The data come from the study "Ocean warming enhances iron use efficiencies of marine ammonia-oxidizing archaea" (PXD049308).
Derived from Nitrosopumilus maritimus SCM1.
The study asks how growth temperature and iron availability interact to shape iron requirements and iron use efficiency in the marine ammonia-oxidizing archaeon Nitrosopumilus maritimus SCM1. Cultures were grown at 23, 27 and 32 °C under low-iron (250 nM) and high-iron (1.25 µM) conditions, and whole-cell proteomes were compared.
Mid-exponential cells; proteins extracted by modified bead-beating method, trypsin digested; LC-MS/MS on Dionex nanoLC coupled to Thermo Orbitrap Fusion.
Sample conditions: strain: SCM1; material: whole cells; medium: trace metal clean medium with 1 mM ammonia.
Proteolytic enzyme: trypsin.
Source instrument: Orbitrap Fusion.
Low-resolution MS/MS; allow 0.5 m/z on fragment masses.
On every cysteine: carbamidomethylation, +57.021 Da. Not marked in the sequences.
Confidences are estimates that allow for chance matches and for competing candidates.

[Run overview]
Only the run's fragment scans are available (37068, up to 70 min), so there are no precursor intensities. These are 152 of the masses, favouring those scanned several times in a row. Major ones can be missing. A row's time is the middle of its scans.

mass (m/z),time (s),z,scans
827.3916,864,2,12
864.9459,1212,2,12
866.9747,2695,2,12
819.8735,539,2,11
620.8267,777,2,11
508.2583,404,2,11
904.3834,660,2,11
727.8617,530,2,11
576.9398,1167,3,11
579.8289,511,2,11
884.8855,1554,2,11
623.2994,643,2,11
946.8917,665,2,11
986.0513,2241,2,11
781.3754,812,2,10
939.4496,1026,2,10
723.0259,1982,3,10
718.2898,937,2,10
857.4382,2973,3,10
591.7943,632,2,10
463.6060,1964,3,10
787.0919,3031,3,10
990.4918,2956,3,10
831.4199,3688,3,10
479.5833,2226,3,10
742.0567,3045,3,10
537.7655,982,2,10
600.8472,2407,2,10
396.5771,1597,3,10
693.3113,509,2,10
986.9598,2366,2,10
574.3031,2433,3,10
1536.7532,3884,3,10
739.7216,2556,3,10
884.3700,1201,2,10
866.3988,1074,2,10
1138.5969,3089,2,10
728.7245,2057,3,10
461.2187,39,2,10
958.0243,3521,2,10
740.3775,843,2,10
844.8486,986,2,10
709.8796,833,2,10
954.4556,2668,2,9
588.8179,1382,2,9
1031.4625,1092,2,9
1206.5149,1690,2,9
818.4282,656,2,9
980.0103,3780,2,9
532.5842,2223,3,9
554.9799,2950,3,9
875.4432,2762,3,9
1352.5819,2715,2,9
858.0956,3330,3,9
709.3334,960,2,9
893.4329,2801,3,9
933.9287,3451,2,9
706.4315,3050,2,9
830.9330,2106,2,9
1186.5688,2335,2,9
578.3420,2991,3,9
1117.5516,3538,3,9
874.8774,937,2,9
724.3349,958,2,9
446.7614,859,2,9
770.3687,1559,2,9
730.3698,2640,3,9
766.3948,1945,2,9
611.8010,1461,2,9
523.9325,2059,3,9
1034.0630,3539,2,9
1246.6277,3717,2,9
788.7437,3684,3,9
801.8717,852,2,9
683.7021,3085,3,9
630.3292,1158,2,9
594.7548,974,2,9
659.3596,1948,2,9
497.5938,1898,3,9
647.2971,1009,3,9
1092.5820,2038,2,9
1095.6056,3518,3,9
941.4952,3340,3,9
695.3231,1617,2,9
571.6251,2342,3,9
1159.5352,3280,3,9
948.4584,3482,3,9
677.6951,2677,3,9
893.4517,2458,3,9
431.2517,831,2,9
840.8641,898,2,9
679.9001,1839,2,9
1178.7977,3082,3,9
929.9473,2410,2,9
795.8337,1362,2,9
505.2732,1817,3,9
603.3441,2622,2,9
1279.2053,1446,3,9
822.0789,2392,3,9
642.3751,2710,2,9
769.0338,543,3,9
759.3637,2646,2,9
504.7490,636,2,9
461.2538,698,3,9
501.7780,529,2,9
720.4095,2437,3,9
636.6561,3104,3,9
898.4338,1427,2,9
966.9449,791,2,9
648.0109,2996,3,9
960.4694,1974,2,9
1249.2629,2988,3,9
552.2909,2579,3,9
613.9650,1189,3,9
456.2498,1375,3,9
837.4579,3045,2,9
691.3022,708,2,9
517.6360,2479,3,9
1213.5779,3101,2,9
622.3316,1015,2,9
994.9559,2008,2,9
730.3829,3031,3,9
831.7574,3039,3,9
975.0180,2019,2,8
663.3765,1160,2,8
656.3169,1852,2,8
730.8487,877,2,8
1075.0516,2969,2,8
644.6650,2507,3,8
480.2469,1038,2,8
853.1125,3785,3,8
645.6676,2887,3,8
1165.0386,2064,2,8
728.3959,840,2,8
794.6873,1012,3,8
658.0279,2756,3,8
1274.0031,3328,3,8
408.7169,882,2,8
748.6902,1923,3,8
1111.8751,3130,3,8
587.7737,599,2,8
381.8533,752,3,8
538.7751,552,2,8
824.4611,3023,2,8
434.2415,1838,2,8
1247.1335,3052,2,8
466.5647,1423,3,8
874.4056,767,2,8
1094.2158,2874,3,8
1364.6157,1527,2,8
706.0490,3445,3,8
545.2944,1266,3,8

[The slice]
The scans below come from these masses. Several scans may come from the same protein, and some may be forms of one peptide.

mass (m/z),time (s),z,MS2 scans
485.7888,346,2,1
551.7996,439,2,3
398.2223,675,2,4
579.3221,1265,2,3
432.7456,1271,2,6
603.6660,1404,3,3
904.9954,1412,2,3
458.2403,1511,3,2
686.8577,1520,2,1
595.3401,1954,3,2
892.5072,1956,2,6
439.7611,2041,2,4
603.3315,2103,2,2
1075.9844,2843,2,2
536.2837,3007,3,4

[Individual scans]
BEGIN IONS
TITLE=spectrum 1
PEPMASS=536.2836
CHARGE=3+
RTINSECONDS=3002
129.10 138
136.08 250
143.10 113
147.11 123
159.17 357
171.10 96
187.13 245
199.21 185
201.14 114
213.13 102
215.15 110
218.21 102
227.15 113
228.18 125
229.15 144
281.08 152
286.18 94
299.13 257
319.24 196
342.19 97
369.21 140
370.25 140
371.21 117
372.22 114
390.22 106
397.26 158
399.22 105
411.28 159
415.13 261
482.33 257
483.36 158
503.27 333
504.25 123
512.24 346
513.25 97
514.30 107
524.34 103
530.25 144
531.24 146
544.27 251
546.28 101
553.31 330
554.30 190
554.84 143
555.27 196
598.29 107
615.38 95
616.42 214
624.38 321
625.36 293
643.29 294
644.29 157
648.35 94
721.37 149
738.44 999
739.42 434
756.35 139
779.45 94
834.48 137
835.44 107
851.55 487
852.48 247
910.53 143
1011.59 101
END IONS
What each peak is:
- 147.11: y1 +K
- 218.21: y2 +A
- 319.24: y3 +T
- 482.33: y4 +Y
- 553.31: y5 +A
- 624.38: y6 +A
- 738.44: y7 +N
- 851.55: y8 +L
- 415.13: b4
- 530.25: b5 +D
- 643.29: b6 +L
- 756.35: b7 +I
- 129.10: y1-H2O
- 201.14: y2-NH3
- 834.48: y8-NH3
- 227.15: b2-H2O
- 397.26: b4-H2O
- 512.24: b5-H2O
- 615.38: a6
- 136.08: Y immonium
- 513.25: b5-H2O 13C
- 644.29: b6 13C
- 852.48: y8 13C
Top candidate: EDAVDLILNAAYTAK
ID confidence: 99%
From: Polysaccharide biosynthesis protein CapD (Nmar_0117, A9A156)

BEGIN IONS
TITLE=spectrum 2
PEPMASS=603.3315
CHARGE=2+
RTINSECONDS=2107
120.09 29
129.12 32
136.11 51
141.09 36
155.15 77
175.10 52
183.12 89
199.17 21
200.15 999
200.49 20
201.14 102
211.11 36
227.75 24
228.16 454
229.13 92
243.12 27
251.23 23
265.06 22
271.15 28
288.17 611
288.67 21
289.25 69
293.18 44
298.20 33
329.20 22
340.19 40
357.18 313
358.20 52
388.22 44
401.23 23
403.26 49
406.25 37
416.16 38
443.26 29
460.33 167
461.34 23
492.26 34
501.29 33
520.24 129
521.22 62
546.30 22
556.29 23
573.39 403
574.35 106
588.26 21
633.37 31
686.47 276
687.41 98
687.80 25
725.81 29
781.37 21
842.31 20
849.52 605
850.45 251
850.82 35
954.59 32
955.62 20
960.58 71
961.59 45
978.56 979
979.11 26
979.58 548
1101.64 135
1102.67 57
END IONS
What each peak is:
- 175.10: y1 +R
- 288.17: y2 +I
- 403.26: y3 +D
- 460.33: y4 +G
- 573.39: y5 +I
- 686.47: y6 +I
- 849.52: y7 +Y
- 978.56: y8 +E
- 546.30: y9(2+) +I
- 228.16: b2 +NI
- 357.18: b3 +E
- 520.24: b4 +Y
- 633.37: b5 +I
- 271.15: y2-NH3
- 443.26: y4-NH3
- 556.29: y5-NH3
- 960.58: y8-H2O
- 211.11: b2-NH3
- 340.19: b3-NH3
- 200.15: a2
- 329.20: a3
- 492.26: a4
- 136.11: Y immonium
- 358.20: b3 13C
- 461.34: y4 13C
- 574.35: y5 13C
- 687.41: y6 13C
- 850.45: y7 13C
Top candidate: NIEYIIGDIR
ID confidence: 99%
From: Polysaccharide biosynthesis protein CapD (Nmar_0117, A9A156)

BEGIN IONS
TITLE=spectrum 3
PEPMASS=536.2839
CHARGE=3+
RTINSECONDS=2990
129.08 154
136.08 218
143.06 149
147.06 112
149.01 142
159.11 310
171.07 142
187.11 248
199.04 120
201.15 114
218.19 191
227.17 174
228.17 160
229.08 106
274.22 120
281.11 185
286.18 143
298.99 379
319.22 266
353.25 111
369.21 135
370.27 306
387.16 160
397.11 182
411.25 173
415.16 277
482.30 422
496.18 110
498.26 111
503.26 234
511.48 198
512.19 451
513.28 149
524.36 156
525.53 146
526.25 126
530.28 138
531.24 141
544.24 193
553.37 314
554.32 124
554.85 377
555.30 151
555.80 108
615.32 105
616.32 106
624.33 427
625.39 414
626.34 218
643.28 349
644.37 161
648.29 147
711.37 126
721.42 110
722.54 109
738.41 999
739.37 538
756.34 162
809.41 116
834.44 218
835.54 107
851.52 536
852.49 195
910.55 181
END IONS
Same precursor as scan 1 and at about the same time. Shared peaks include that scan's y1, y2, y3, y4, y5, y6, y7 and y8.
What each peak is:
- 147.06: y1 +K
- 218.19: y2 +A
- 319.22: y3 +T
- 482.30: y4 +Y
- 553.37: y5 +A
- 624.33: y6 +A
- 738.41: y7 +N
- 851.52: y8 +L
- 415.16: b4
- 530.28: b5 +D
- 643.28: b6 +L
- 756.34: b7 +I
- 201.15: y2-NH3
- 512.19: b5-H2O
- 615.32: a6
- 136.08: Y immonium
- 513.28: b5-H2O 13C
- 554.32: y5 13C
- 644.37: b6 13C
- 739.37: y7 13C
- 852.49: y8 13C
Top candidate: EDAVDLILNAAYTAK
ID confidence: 99%
From: Polysaccharide biosynthesis protein CapD (Nmar_0117, A9A156)

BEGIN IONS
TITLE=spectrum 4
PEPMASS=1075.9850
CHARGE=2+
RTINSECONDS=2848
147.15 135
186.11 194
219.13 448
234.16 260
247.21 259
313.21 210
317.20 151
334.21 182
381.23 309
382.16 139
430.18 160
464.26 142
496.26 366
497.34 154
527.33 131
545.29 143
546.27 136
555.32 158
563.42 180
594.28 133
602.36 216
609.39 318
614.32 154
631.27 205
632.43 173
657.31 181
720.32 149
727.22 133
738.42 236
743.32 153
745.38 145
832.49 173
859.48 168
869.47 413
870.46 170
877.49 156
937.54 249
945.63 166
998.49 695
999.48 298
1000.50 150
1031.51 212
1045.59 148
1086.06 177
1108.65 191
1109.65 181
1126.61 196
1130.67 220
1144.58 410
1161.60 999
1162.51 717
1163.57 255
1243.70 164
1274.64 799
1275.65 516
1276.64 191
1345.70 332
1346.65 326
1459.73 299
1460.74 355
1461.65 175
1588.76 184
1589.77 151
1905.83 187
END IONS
What each peak is:
- 147.15: y1 +K
- 234.16: y2 +S
- 381.23: y3 +F
- 496.26: y4 +D
- 609.39: y5 +L
- 738.42: y6 +E
- 869.47: y7 +M
- 998.49: y8 +E
- 1161.60: y9 +Y
- 1274.64: y10 +L
- 1345.70: y11 +A
- 1459.73: y12 +N
- 1588.76: y13 +E
- 247.21: b2 +VF
- 334.21: b3 +S
- 563.42: b5 +ND
- 877.49: b8 +ENA
- 720.32: y6-H2O
- 1144.58: y9-NH3
- 317.20: b3-NH3
- 430.18: b4-H2O
- 545.29: b5-H2O
- 859.48: b8-H2O
- 219.13: a2
- 497.34: y4 13C
- 870.46: y7 13C
- 999.48: y8 13C
- 1162.51: y9 13C
- 1275.65: y10 13C
- 1346.65: y11 13C
- 1589.77: y13 13C
Top candidate: VFSNDENALYEMELDFSK
ID confidence: 99%
From: Polysaccharide biosynthesis protein CapD (Nmar_0117, A9A156)

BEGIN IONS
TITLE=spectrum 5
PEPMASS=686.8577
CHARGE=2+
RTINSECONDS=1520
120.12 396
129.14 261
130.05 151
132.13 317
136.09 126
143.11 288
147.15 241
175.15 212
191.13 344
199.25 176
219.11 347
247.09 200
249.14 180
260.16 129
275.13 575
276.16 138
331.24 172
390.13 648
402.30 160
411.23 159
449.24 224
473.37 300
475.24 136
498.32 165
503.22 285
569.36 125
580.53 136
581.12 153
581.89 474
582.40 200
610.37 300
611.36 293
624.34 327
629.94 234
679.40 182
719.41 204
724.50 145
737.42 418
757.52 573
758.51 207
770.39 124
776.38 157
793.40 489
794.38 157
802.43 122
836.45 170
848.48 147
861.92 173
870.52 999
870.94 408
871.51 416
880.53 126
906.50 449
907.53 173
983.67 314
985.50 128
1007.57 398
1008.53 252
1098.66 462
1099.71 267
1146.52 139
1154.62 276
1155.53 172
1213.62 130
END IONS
What each peak is:
- 147.15: y1 +K
- 260.16: y2 +L
- 331.24: y3 +A
- 402.30: y4 +A
- 473.37: y5 +A
- 610.37: y6 +H
- 757.52: y7 +F
- 870.52: y8 +I
- 983.67: y9 +I
- 1098.66: y10 +D
- 629.94: y11(2+) +C
- 275.13: b2 +NC
- 390.13: b3 +D
- 503.22: b4 +I
- 129.14: y1-H2O
- 247.09: a2
- 475.24: a4
- 120.12: F immonium
- 758.51: y7 13C
- 1099.71: y10 13C
Top candidate: NCDIIFHAAALK
ID confidence: 99%
From: Polysaccharide biosynthesis protein CapD (Nmar_0117, A9A156)

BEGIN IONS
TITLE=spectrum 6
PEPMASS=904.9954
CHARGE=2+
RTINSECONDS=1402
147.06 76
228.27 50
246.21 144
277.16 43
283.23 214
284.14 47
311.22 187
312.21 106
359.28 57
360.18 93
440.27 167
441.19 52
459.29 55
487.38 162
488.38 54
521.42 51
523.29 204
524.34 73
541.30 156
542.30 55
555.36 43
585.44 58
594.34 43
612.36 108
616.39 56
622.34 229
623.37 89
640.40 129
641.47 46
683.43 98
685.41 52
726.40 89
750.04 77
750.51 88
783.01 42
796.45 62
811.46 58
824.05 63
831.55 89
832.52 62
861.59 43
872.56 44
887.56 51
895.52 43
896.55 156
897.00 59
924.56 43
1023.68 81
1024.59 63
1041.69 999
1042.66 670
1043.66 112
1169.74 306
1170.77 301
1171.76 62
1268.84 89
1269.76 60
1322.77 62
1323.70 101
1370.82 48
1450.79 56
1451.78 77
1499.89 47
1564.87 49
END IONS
What each peak is:
- 147.06: y1 +K
- 246.21: y2 +V
- 359.28: y3 +I
- 487.38: y4 +Q
- 616.39: y5 +E
- 831.55: y7 +SQ
- 1041.69: y9 +PI
- 521.42: y9(2+)
- 1169.74: y10 +K
- 585.44: y10(2+)
- 1268.84: y11 +V
- 685.41: y12(2+) +T
- 750.04: y13(2+) +E
- 311.22: b2 +YF
- 440.27: b3 +E
- 541.30: b4 +T
- 640.40: b5 +V
- 1322.77: b11
- 1450.79: b12 +Q
- 228.27: y2-H2O
- 1023.68: y9-H2O
- 523.29: b4-H2O
- 622.34: b5-H2O
- 283.23: a2
- 612.36: a5
- 441.19: b3 13C
- 488.38: y4 13C
- 524.34: b4-H2O 13C
- 542.30: b4 13C
- 623.37: b5-H2O 13C
- 641.47: b5 13C
- 832.52: y7 13C
- 1042.66: y9 13C
- 1269.76: y11 13C
Top candidate: YFETVKPISQEQIVK
ID confidence: 99%
From: Polysaccharide biosynthesis protein CapD (Nmar_0117, A9A156)

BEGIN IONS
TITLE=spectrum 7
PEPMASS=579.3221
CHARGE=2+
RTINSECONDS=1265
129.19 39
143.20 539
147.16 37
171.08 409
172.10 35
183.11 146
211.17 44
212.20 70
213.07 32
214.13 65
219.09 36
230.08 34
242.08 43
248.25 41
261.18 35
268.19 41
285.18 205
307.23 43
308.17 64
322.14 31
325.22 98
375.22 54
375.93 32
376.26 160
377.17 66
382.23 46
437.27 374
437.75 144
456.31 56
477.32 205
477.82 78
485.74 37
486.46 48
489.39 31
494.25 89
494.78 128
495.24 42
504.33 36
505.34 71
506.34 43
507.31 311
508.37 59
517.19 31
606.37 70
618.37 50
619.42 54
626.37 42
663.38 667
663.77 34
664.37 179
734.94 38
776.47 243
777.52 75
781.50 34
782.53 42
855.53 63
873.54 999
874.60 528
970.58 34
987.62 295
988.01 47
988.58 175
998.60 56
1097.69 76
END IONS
What each peak is:
- 147.16: y1 +K
- 248.25: y2 +T
- 376.26: y4 +GA
- 507.31: y5 +M
- 606.37: y6 +V
- 663.38: y7 +G
- 776.47: y8 +I
- 873.54: y9 +P
- 437.27: y9(2+)
- 987.62: y10 +N
- 494.25: y10(2+)
- 171.08: b2 +AV
- 285.18: b3 +N
- 382.23: b4 +P
- 782.53: b8
- 129.19: y1-H2O
- 855.53: y9-H2O
- 970.58: y10-NH3
- 268.19: b3-NH3
- 477.32: b5-H2O
- 143.20: a2
- 508.37: y5 13C
- 777.52: y8 13C
- 874.60: y9 13C
Top candidate: AVNPIGVMGATK
ID confidence: 99%
From: Polysaccharide biosynthesis protein CapD (Nmar_0117, A9A156)

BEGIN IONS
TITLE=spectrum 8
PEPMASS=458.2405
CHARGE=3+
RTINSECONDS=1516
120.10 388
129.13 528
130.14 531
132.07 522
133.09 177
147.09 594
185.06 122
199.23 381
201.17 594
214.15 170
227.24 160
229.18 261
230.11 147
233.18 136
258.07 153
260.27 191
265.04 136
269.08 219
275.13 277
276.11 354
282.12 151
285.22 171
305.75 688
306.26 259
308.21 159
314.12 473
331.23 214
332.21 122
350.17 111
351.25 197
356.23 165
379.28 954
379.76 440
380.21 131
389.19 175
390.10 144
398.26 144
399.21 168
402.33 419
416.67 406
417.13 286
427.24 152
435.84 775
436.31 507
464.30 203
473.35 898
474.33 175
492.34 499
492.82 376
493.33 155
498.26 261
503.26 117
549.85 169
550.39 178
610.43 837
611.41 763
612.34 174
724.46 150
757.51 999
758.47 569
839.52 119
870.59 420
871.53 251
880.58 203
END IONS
The same neutral mass as scan 5, at another charge and at about the same time. The peaks in common include that scan's y1, y2, y3, y4, y5, y6, y7 and y8.
What each peak is:
- 147.09: y1 +K
- 260.27: y2 +L
- 331.23: y3 +A
- 402.33: y4 +A
- 473.35: y5 +A
- 610.43: y6 +H
- 305.75: y6(2+)
- 757.51: y7 +F
- 379.28: y7(2+)
- 870.59: y8 +I
- 435.84: y8(2+)
- 492.34: y9(2+) +I
- 549.85: y10(2+) +D
- 275.13: b2 +NC
- 503.26: b4 +DI
- 129.13: y1-H2O
- 258.07: b2-NH3
- 120.10: F immonium
- 474.33: y5 13C
- 758.47: y7 13C
- 871.53: y8 13C
Top candidate: NCDIIFHAAALK
ID confidence: 99%
From: Polysaccharide biosynthesis protein CapD (Nmar_0117, A9A156)

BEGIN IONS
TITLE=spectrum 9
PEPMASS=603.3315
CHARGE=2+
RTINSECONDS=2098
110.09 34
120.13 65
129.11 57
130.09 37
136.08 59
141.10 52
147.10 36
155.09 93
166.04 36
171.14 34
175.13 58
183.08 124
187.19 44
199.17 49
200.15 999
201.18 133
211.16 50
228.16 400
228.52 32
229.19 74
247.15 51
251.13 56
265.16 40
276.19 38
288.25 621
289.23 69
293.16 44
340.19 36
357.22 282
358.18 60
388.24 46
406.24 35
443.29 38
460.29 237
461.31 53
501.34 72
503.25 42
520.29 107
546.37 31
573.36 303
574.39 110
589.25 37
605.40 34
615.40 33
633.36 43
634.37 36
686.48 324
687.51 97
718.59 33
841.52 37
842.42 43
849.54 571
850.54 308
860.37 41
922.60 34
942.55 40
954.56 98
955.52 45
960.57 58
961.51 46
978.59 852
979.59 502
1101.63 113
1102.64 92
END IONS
Same precursor as scan 2 and at about the same time. Shared peaks include that scan's y1, y2, y4, y5, y6, y7, y8 and y9(2+).
What each peak is:
- 175.13: y1 +R
- 288.25: y2 +I
- 460.29: y4 +GD
- 573.36: y5 +I
- 686.48: y6 +I
- 849.54: y7 +Y
- 978.59: y8 +E
- 546.37: y9(2+) +I
- 228.16: b2 +NI
- 357.22: b3 +E
- 520.29: b4 +Y
- 633.36: b5 +I
- 443.29: y4-NH3
- 960.57: y8-H2O
- 211.16: b2-NH3
- 340.19: b3-NH3
- 503.25: b4-NH3
- 615.40: b5-H2O
- 200.15: a2
- 605.40: a5
- 136.08: Y immonium
- 358.18: b3 13C
- 461.31: y4 13C
- 574.39: y5 13C
- 687.51: y6 13C
- 850.54: y7 13C
- 979.59: y8 13C
Top candidate: NIEYIIGDIR
ID confidence: 99%
From: Polysaccharide biosynthesis protein CapD (Nmar_0117, A9A156)

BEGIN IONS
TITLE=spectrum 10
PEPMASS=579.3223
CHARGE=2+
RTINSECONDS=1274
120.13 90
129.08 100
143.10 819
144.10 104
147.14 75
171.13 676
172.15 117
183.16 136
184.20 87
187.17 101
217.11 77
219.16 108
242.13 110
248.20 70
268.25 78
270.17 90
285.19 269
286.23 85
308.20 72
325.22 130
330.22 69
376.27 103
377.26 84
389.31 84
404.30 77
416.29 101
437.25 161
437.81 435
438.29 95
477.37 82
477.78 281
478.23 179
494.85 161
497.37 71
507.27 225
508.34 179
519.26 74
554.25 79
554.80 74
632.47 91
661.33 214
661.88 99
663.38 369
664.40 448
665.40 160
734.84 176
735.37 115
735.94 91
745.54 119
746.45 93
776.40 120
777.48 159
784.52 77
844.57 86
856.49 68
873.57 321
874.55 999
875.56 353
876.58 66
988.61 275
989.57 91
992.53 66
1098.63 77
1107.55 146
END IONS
The same precursor as scan 7 and at about the same time. Shared peaks include scan 7's y1, y2, y4, y5, y7, y8, y9 and y9(2+).
What each peak is:
- 147.14: y1 +K
- 248.20: y2 +T
- 376.27: y4 +GA
- 507.27: y5 +M
- 663.38: y7 +GV
- 776.40: y8 +I
- 873.57: y9 +P
- 437.25: y9(2+)
- 171.13: b2 +AV
- 285.19: b3 +N
- 129.08: y1-H2O
- 856.49: y9-NH3
- 268.25: b3-NH3
- 477.37: b5-H2O
- 478.23: b5-NH3
- 143.10: a2
Top candidate: AVNPIGVMGATK
ID confidence: 99%
From: Polysaccharide biosynthesis protein CapD (Nmar_0117, A9A156)

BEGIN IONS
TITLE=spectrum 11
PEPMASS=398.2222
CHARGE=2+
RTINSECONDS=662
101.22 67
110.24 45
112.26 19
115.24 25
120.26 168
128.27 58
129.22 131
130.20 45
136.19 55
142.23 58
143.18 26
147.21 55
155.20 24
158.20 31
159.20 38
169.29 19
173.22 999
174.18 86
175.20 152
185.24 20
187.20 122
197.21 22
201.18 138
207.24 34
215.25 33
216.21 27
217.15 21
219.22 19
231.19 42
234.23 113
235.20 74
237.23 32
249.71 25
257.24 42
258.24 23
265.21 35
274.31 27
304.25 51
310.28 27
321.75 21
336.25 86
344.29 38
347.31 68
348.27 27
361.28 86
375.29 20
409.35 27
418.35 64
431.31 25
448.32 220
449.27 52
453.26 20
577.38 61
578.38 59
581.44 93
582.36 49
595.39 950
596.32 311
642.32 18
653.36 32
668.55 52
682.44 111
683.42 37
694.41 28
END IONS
What each peak is:
- 175.20: y1 +R
- 274.31: y2 +V
- 361.28: y3 +S
- 448.32: y4 +S
- 595.39: y5 +F
- 694.41: y6 +V
- 201.18: b2 +TV
- 257.24: y2-NH3
- 344.29: y3-NH3
- 431.31: y4-NH3
- 577.38: y5-H2O
- 173.22: a2
- 120.26: F immonium
- 449.27: y4 13C
- 596.32: y5 13C
Top candidate: TVFSSVR
ID confidence: 99%
From: Polysaccharide biosynthesis protein CapD (Nmar_0117, A9A156)

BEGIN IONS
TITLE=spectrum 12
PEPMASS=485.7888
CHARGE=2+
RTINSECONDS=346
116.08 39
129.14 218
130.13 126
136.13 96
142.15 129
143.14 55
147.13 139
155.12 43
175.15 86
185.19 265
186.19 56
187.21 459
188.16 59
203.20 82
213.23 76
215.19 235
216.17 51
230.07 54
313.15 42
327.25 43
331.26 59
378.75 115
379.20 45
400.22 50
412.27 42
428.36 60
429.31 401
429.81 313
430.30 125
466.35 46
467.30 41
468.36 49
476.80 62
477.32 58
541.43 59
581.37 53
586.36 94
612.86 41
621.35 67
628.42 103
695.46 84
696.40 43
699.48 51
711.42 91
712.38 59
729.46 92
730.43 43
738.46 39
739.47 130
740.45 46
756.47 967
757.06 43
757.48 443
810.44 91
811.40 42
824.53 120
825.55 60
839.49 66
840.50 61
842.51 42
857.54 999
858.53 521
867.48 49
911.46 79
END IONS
What each peak is:
- 147.13: y1 +K
- 430.30: y4 +PGE
- 586.36: y5 +R
- 699.48: y6 +I
- 756.47: y7 +G
- 378.75: y7(2+)
- 857.54: y8 +T
- 429.31: y8(2+)
- 215.19: b2 +IT
- 541.43: b5 +GIR
- 695.46: b7 +PG
- 824.53: b8 +E
- 129.14: y1-H2O
- 412.27: y4-H2O
- 738.46: y7-H2O
- 739.47: y7-NH3
- 839.49: y8-H2O
- 621.35: b6-NH3
- 187.21: a2
- 476.80: p-H2O(2+)
- 696.40: b7 13C
- 740.45: y7-NH3 13C
- 825.55: b8 13C
- 858.53: y8 13C
Top candidate: ITGIRPGEK
ID confidence: 99%
From: Polysaccharide biosynthesis protein CapD (Nmar_0117, A9A156)

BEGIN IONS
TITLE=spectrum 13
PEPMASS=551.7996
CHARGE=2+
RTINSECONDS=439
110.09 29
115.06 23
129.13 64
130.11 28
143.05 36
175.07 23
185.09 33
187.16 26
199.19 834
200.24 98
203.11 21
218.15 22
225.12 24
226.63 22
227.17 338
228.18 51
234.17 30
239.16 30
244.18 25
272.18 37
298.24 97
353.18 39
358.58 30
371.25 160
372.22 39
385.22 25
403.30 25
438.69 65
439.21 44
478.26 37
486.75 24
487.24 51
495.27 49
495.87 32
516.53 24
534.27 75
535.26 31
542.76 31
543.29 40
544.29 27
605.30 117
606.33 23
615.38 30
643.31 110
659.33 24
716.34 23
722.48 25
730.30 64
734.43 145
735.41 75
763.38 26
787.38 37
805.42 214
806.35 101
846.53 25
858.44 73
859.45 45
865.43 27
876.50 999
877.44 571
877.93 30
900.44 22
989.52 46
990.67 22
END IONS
What each peak is:
- 234.17: y2 +SK
- 371.25: y3 +H
- 534.27: y4 +Y
- 605.30: y5 +A
- 734.43: y6 +E
- 805.42: y7 +A
- 876.50: y8 +A
- 438.69: y8(2+)
- 989.52: y9 +I
- 495.27: y9(2+)
- 227.17: b2 +LI
- 298.24: b3 +A
- 129.13: y1-H2O
- 353.18: y3-H2O
- 716.34: y6-H2O
- 787.38: y7-H2O
- 858.44: y8-H2O
- 199.19: a2
- 110.09: H immonium
- 372.22: y3 13C
- 535.26: y4 13C
- 606.33: y5 13C
- 735.41: y6 13C
- 806.35: y7 13C
- 877.44: y8 13C
- 990.67: y9 13C
Top candidate: LIAAEAYHSK
ID confidence: 99%
From: Polysaccharide biosynthesis protein CapD (Nmar_0117, A9A156)

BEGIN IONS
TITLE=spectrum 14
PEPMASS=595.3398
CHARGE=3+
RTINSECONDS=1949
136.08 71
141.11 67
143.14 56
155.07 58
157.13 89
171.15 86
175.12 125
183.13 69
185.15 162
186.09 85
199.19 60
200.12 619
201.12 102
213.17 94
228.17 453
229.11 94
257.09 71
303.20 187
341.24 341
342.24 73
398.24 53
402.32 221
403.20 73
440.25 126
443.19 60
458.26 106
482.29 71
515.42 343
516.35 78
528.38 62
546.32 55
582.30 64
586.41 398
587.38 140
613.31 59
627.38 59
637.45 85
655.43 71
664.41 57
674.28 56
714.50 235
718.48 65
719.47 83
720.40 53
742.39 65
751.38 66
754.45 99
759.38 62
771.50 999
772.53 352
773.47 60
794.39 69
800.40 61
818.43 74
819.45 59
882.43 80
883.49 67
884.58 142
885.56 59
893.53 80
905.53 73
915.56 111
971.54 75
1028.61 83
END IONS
What each peak is:
- 175.12: y1 +R
- 303.20: y2 +Q
- 402.32: y3 +V
- 515.42: y4 +L
- 586.41: y5 +A
- 714.50: y6 +Q
- 771.50: y7 +G
- 884.58: y8 +I
- 971.54: y9 +S
- 1028.61: y10 +G
- 228.17: b2 +NI
- 341.24: b3 +L
- 171.15: b3(2+)
- 440.25: b4 +V
- 655.43: b7 +TGG
- 157.13: y1-H2O
- 754.45: y7-NH3
- 637.45: b7-H2O
- 398.24: b9-H2O(2+)
- 882.43: b10-H2O
- 200.12: a2
- 403.20: y3 13C
- 516.35: y4 13C
- 587.38: y5 13C
- 772.53: y7 13C
- 885.56: y8 13C
Top candidate: NILVTGGTGSIGQALVQR
ID confidence: 99%
From: Polysaccharide biosynthesis protein CapD (Nmar_0117, A9A156)

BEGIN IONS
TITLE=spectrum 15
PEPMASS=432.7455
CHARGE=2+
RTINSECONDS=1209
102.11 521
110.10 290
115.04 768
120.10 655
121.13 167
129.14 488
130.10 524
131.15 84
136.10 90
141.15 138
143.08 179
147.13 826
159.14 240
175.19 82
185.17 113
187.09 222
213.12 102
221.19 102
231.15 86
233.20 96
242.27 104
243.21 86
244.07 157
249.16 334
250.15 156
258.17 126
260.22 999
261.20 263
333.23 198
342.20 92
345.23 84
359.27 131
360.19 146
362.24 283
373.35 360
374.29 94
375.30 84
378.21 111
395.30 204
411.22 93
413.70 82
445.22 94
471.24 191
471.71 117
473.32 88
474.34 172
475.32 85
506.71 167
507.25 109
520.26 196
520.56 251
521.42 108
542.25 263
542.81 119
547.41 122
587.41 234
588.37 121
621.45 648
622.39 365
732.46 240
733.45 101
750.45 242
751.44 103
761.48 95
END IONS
What each peak is:
- 147.13: y1 +K
- 260.22: y2 +L
- 373.35: y3 +I
- 520.26: y4 +F
- 621.45: y5 +T
- 750.45: y6 +E
- 115.04: b2 +GG
- 244.07: b3 +E
- 345.23: b4 +T
- 129.14: y1-H2O
- 130.10: y1-NH3
- 732.46: y6-H2O
- 120.10: F immonium
- 374.29: y3 13C
- 751.44: y6 13C
Top candidate: GGETFILK
ID confidence: 99%
From: Polysaccharide biosynthesis protein CapD (Nmar_0117, A9A156)

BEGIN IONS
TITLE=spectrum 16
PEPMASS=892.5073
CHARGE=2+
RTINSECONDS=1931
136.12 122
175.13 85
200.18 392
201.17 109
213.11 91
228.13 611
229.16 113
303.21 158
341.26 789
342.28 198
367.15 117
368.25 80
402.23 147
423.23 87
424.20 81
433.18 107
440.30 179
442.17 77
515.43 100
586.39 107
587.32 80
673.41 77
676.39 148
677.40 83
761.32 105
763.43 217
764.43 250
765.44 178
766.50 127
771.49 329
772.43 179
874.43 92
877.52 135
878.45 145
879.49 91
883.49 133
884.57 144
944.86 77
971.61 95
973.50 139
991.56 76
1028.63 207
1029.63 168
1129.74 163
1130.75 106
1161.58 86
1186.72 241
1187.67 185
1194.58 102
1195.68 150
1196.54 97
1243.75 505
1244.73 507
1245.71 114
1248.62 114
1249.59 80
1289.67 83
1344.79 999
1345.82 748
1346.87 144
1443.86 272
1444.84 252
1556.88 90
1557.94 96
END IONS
Same neutral mass as scan 14, in a different charge state and at about the same time. Shared peaks include scan 14's y2, y3, y4, y5, y7, y8, y9 and y10.
What each peak is:
- 175.13: y1 +R
- 303.21: y2 +Q
- 402.23: y3 +V
- 515.43: y4 +L
- 586.39: y5 +A
- 771.49: y7 +GQ
- 884.57: y8 +I
- 971.61: y9 +S
- 1028.63: y10 +G
- 1129.74: y11 +T
- 1186.72: y12 +G
- 1243.75: y13 +G
- 1344.79: y14 +T
- 1443.86: y15 +V
- 1556.88: y16 +L
- 228.13: b2 +NI
- 341.26: b3 +L
- 440.30: b4 +V
- 423.23: b4-NH3
- 200.18: a2
- 772.43: y7 13C
- 1029.63: y10 13C
- 1130.75: y11 13C
- 1187.67: y12 13C
- 1345.82: y14 13C
- 1444.84: y15 13C
- 1557.94: y16 13C
Top candidate: NILVTGGTGSIGQALVQR
ID confidence: 99%
From: Polysaccharide biosynthesis protein CapD (Nmar_0117, A9A156)

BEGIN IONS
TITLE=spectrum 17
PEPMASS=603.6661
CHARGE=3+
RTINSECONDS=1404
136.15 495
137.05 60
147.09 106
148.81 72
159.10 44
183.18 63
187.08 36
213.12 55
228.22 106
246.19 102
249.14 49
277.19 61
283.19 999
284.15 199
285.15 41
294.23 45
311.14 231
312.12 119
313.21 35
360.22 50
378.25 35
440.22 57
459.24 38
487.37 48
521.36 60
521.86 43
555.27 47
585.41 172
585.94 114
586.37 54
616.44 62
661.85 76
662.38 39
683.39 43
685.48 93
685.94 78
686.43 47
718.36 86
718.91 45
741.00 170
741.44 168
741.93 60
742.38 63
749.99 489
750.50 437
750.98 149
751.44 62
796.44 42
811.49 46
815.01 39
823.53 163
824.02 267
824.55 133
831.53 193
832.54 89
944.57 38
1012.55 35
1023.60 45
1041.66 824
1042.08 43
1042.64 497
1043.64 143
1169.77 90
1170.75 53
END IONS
Same neutral mass as scan 6, at another charge and at about the same time. Recurring here: that scan's y5, y7, y9, y9(2+), y10, y10(2+), y12(2+) and y13(2+).
What each peak is:
- 147.09: y1 +K
- 246.19: y2 +V
- 487.37: y4 +QI
- 616.44: y5 +E
- 831.53: y7 +SQ
- 944.57: y8 +I
- 1041.66: y9 +P
- 521.36: y9(2+)
- 1169.77: y10 +K
- 585.41: y10(2+)
- 685.48: y12(2+) +TV
- 749.99: y13(2+) +E
- 823.53: y14(2+) +F
- 311.14: b2 +YF
- 440.22: b3 +E
- 661.85: b11(2+)
- 228.22: y2-H2O
- 1023.60: y9-H2O
- 741.00: y13-H2O(2+)
- 283.19: a2
- 136.15: Y immonium
- 832.54: y7 13C
- 1170.75: y10 13C
Top candidate: YFETVKPISQEQIVK
ID confidence: 99%
From: Polysaccharide biosynthesis protein CapD (Nmar_0117, A9A156)

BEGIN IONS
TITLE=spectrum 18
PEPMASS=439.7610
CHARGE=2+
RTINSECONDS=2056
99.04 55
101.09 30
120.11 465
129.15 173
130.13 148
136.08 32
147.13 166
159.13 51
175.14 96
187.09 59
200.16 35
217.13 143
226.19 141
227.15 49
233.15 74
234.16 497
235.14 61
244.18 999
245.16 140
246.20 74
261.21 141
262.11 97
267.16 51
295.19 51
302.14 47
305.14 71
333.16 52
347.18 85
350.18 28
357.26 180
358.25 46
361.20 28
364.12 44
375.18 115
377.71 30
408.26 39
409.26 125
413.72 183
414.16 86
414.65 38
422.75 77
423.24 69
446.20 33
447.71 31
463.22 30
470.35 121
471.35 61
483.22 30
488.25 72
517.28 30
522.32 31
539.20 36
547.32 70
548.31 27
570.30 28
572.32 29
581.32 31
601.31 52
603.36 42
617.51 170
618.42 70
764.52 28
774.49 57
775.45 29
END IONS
What each peak is:
- 147.13: y1 +K
- 244.18: y2 +P
- 357.26: y3 +I
- 470.35: y4 +I
- 617.51: y5 +F
- 764.52: y6 +F
- 262.11: b2 +NF
- 409.26: b3 +F
- 522.32: b4 +I
- 129.15: y1-H2O
- 226.19: y2-H2O
- 234.16: a2
- 120.11: F immonium
- 358.25: y3 13C
Top candidate: NFFIIPK
ID confidence: 99%
From: Polysaccharide biosynthesis protein CapD (Nmar_0117, A9A156)

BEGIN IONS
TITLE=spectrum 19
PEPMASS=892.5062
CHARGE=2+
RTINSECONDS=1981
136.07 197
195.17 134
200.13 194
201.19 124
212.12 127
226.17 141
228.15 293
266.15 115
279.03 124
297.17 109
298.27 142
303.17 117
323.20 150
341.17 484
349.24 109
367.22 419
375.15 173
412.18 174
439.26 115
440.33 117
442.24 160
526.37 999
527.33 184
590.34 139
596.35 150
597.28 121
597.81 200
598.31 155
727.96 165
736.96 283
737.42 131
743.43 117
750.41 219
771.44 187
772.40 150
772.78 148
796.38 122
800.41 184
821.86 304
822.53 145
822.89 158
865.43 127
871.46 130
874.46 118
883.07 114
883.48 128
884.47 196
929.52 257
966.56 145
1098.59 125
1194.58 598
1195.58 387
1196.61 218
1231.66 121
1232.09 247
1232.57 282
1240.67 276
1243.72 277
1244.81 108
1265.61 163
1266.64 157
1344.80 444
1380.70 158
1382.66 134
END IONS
Same neutral mass as scan 14, at another charge. The peaks in common include scan 14's b2, b3, b4, y2, y7 and y8.
What each peak is:
- 303.17: y2 +QR
- 771.44: y7
- 884.47: y8 +I
- 1243.72: y13
- 1344.80: y14 +T
- 228.15: b2 +NI
- 341.17: b3 +L
- 440.33: b4 +V
- 598.31: b6 +TG
- 1382.66: b15
- 323.20: b3-H2O
- 796.38: b9-NH3
- 200.13: a2
- 1244.81: y13 13C
Top candidate: NILVTGGTGSIGQALVQR
ID confidence: 99%
From: Polysaccharide biosynthesis protein CapD (Nmar_0117, A9A156)

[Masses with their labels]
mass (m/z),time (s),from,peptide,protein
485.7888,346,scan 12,ITGIRPGEK,Polysaccharide biosynthesis protein CapD (A9A156)
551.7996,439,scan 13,LIAAEAYHSK,Polysaccharide biosynthesis protein CapD (A9A156)
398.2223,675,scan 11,TVFSSVR,Polysaccharide biosynthesis protein CapD (A9A156)
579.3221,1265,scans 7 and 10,AVNPIGVMGATK,Polysaccharide biosynthesis protein CapD (A9A156)
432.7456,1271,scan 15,GGETFILK,Polysaccharide biosynthesis protein CapD (A9A156)
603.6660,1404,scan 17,YFETVKPISQEQIVK,Polysaccharide biosynthesis protein CapD (A9A156)
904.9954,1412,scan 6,YFETVKPISQEQIVK,Polysaccharide biosynthesis protein CapD (A9A156)
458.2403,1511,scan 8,NCDIIFHAAALK,Polysaccharide biosynthesis protein CapD (A9A156)
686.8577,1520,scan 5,NCDIIFHAAALK,Polysaccharide biosynthesis protein CapD (A9A156)
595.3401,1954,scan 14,NILVTGGTGSIGQALVQR,Polysaccharide biosynthesis protein CapD (A9A156)
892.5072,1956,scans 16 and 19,NILVTGGTGSIGQALVQR,Polysaccharide biosynthesis protein CapD (A9A156)
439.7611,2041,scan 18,NFFIIPK,Polysaccharide biosynthesis protein CapD (A9A156)
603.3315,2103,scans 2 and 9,NIEYIIGDIR,Polysaccharide biosynthesis protein CapD (A9A156)
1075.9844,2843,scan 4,VFSNDENALYEMELDFSK,Polysaccharide biosynthesis protein CapD (A9A156)
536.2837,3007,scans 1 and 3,EDAVDLILNAAYTAK,Polysaccharide biosynthesis protein CapD (A9A156)

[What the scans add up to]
- Scans 1, 2, 3, 4, 5, 6, 7, 8, 9, 10, 11, 12, 13, 14, 15, 16, 17, 18 and 19: 12 peptides of Polysaccharide biosynthesis protein CapD (Nmar_0117, A9A156). These scans cover residues 9-26, 37-54, 57-66, 77-88, 131-142, 148-157, 160-166, 206-228, 260-268, 287-293 and 315-329 of its 335 residues.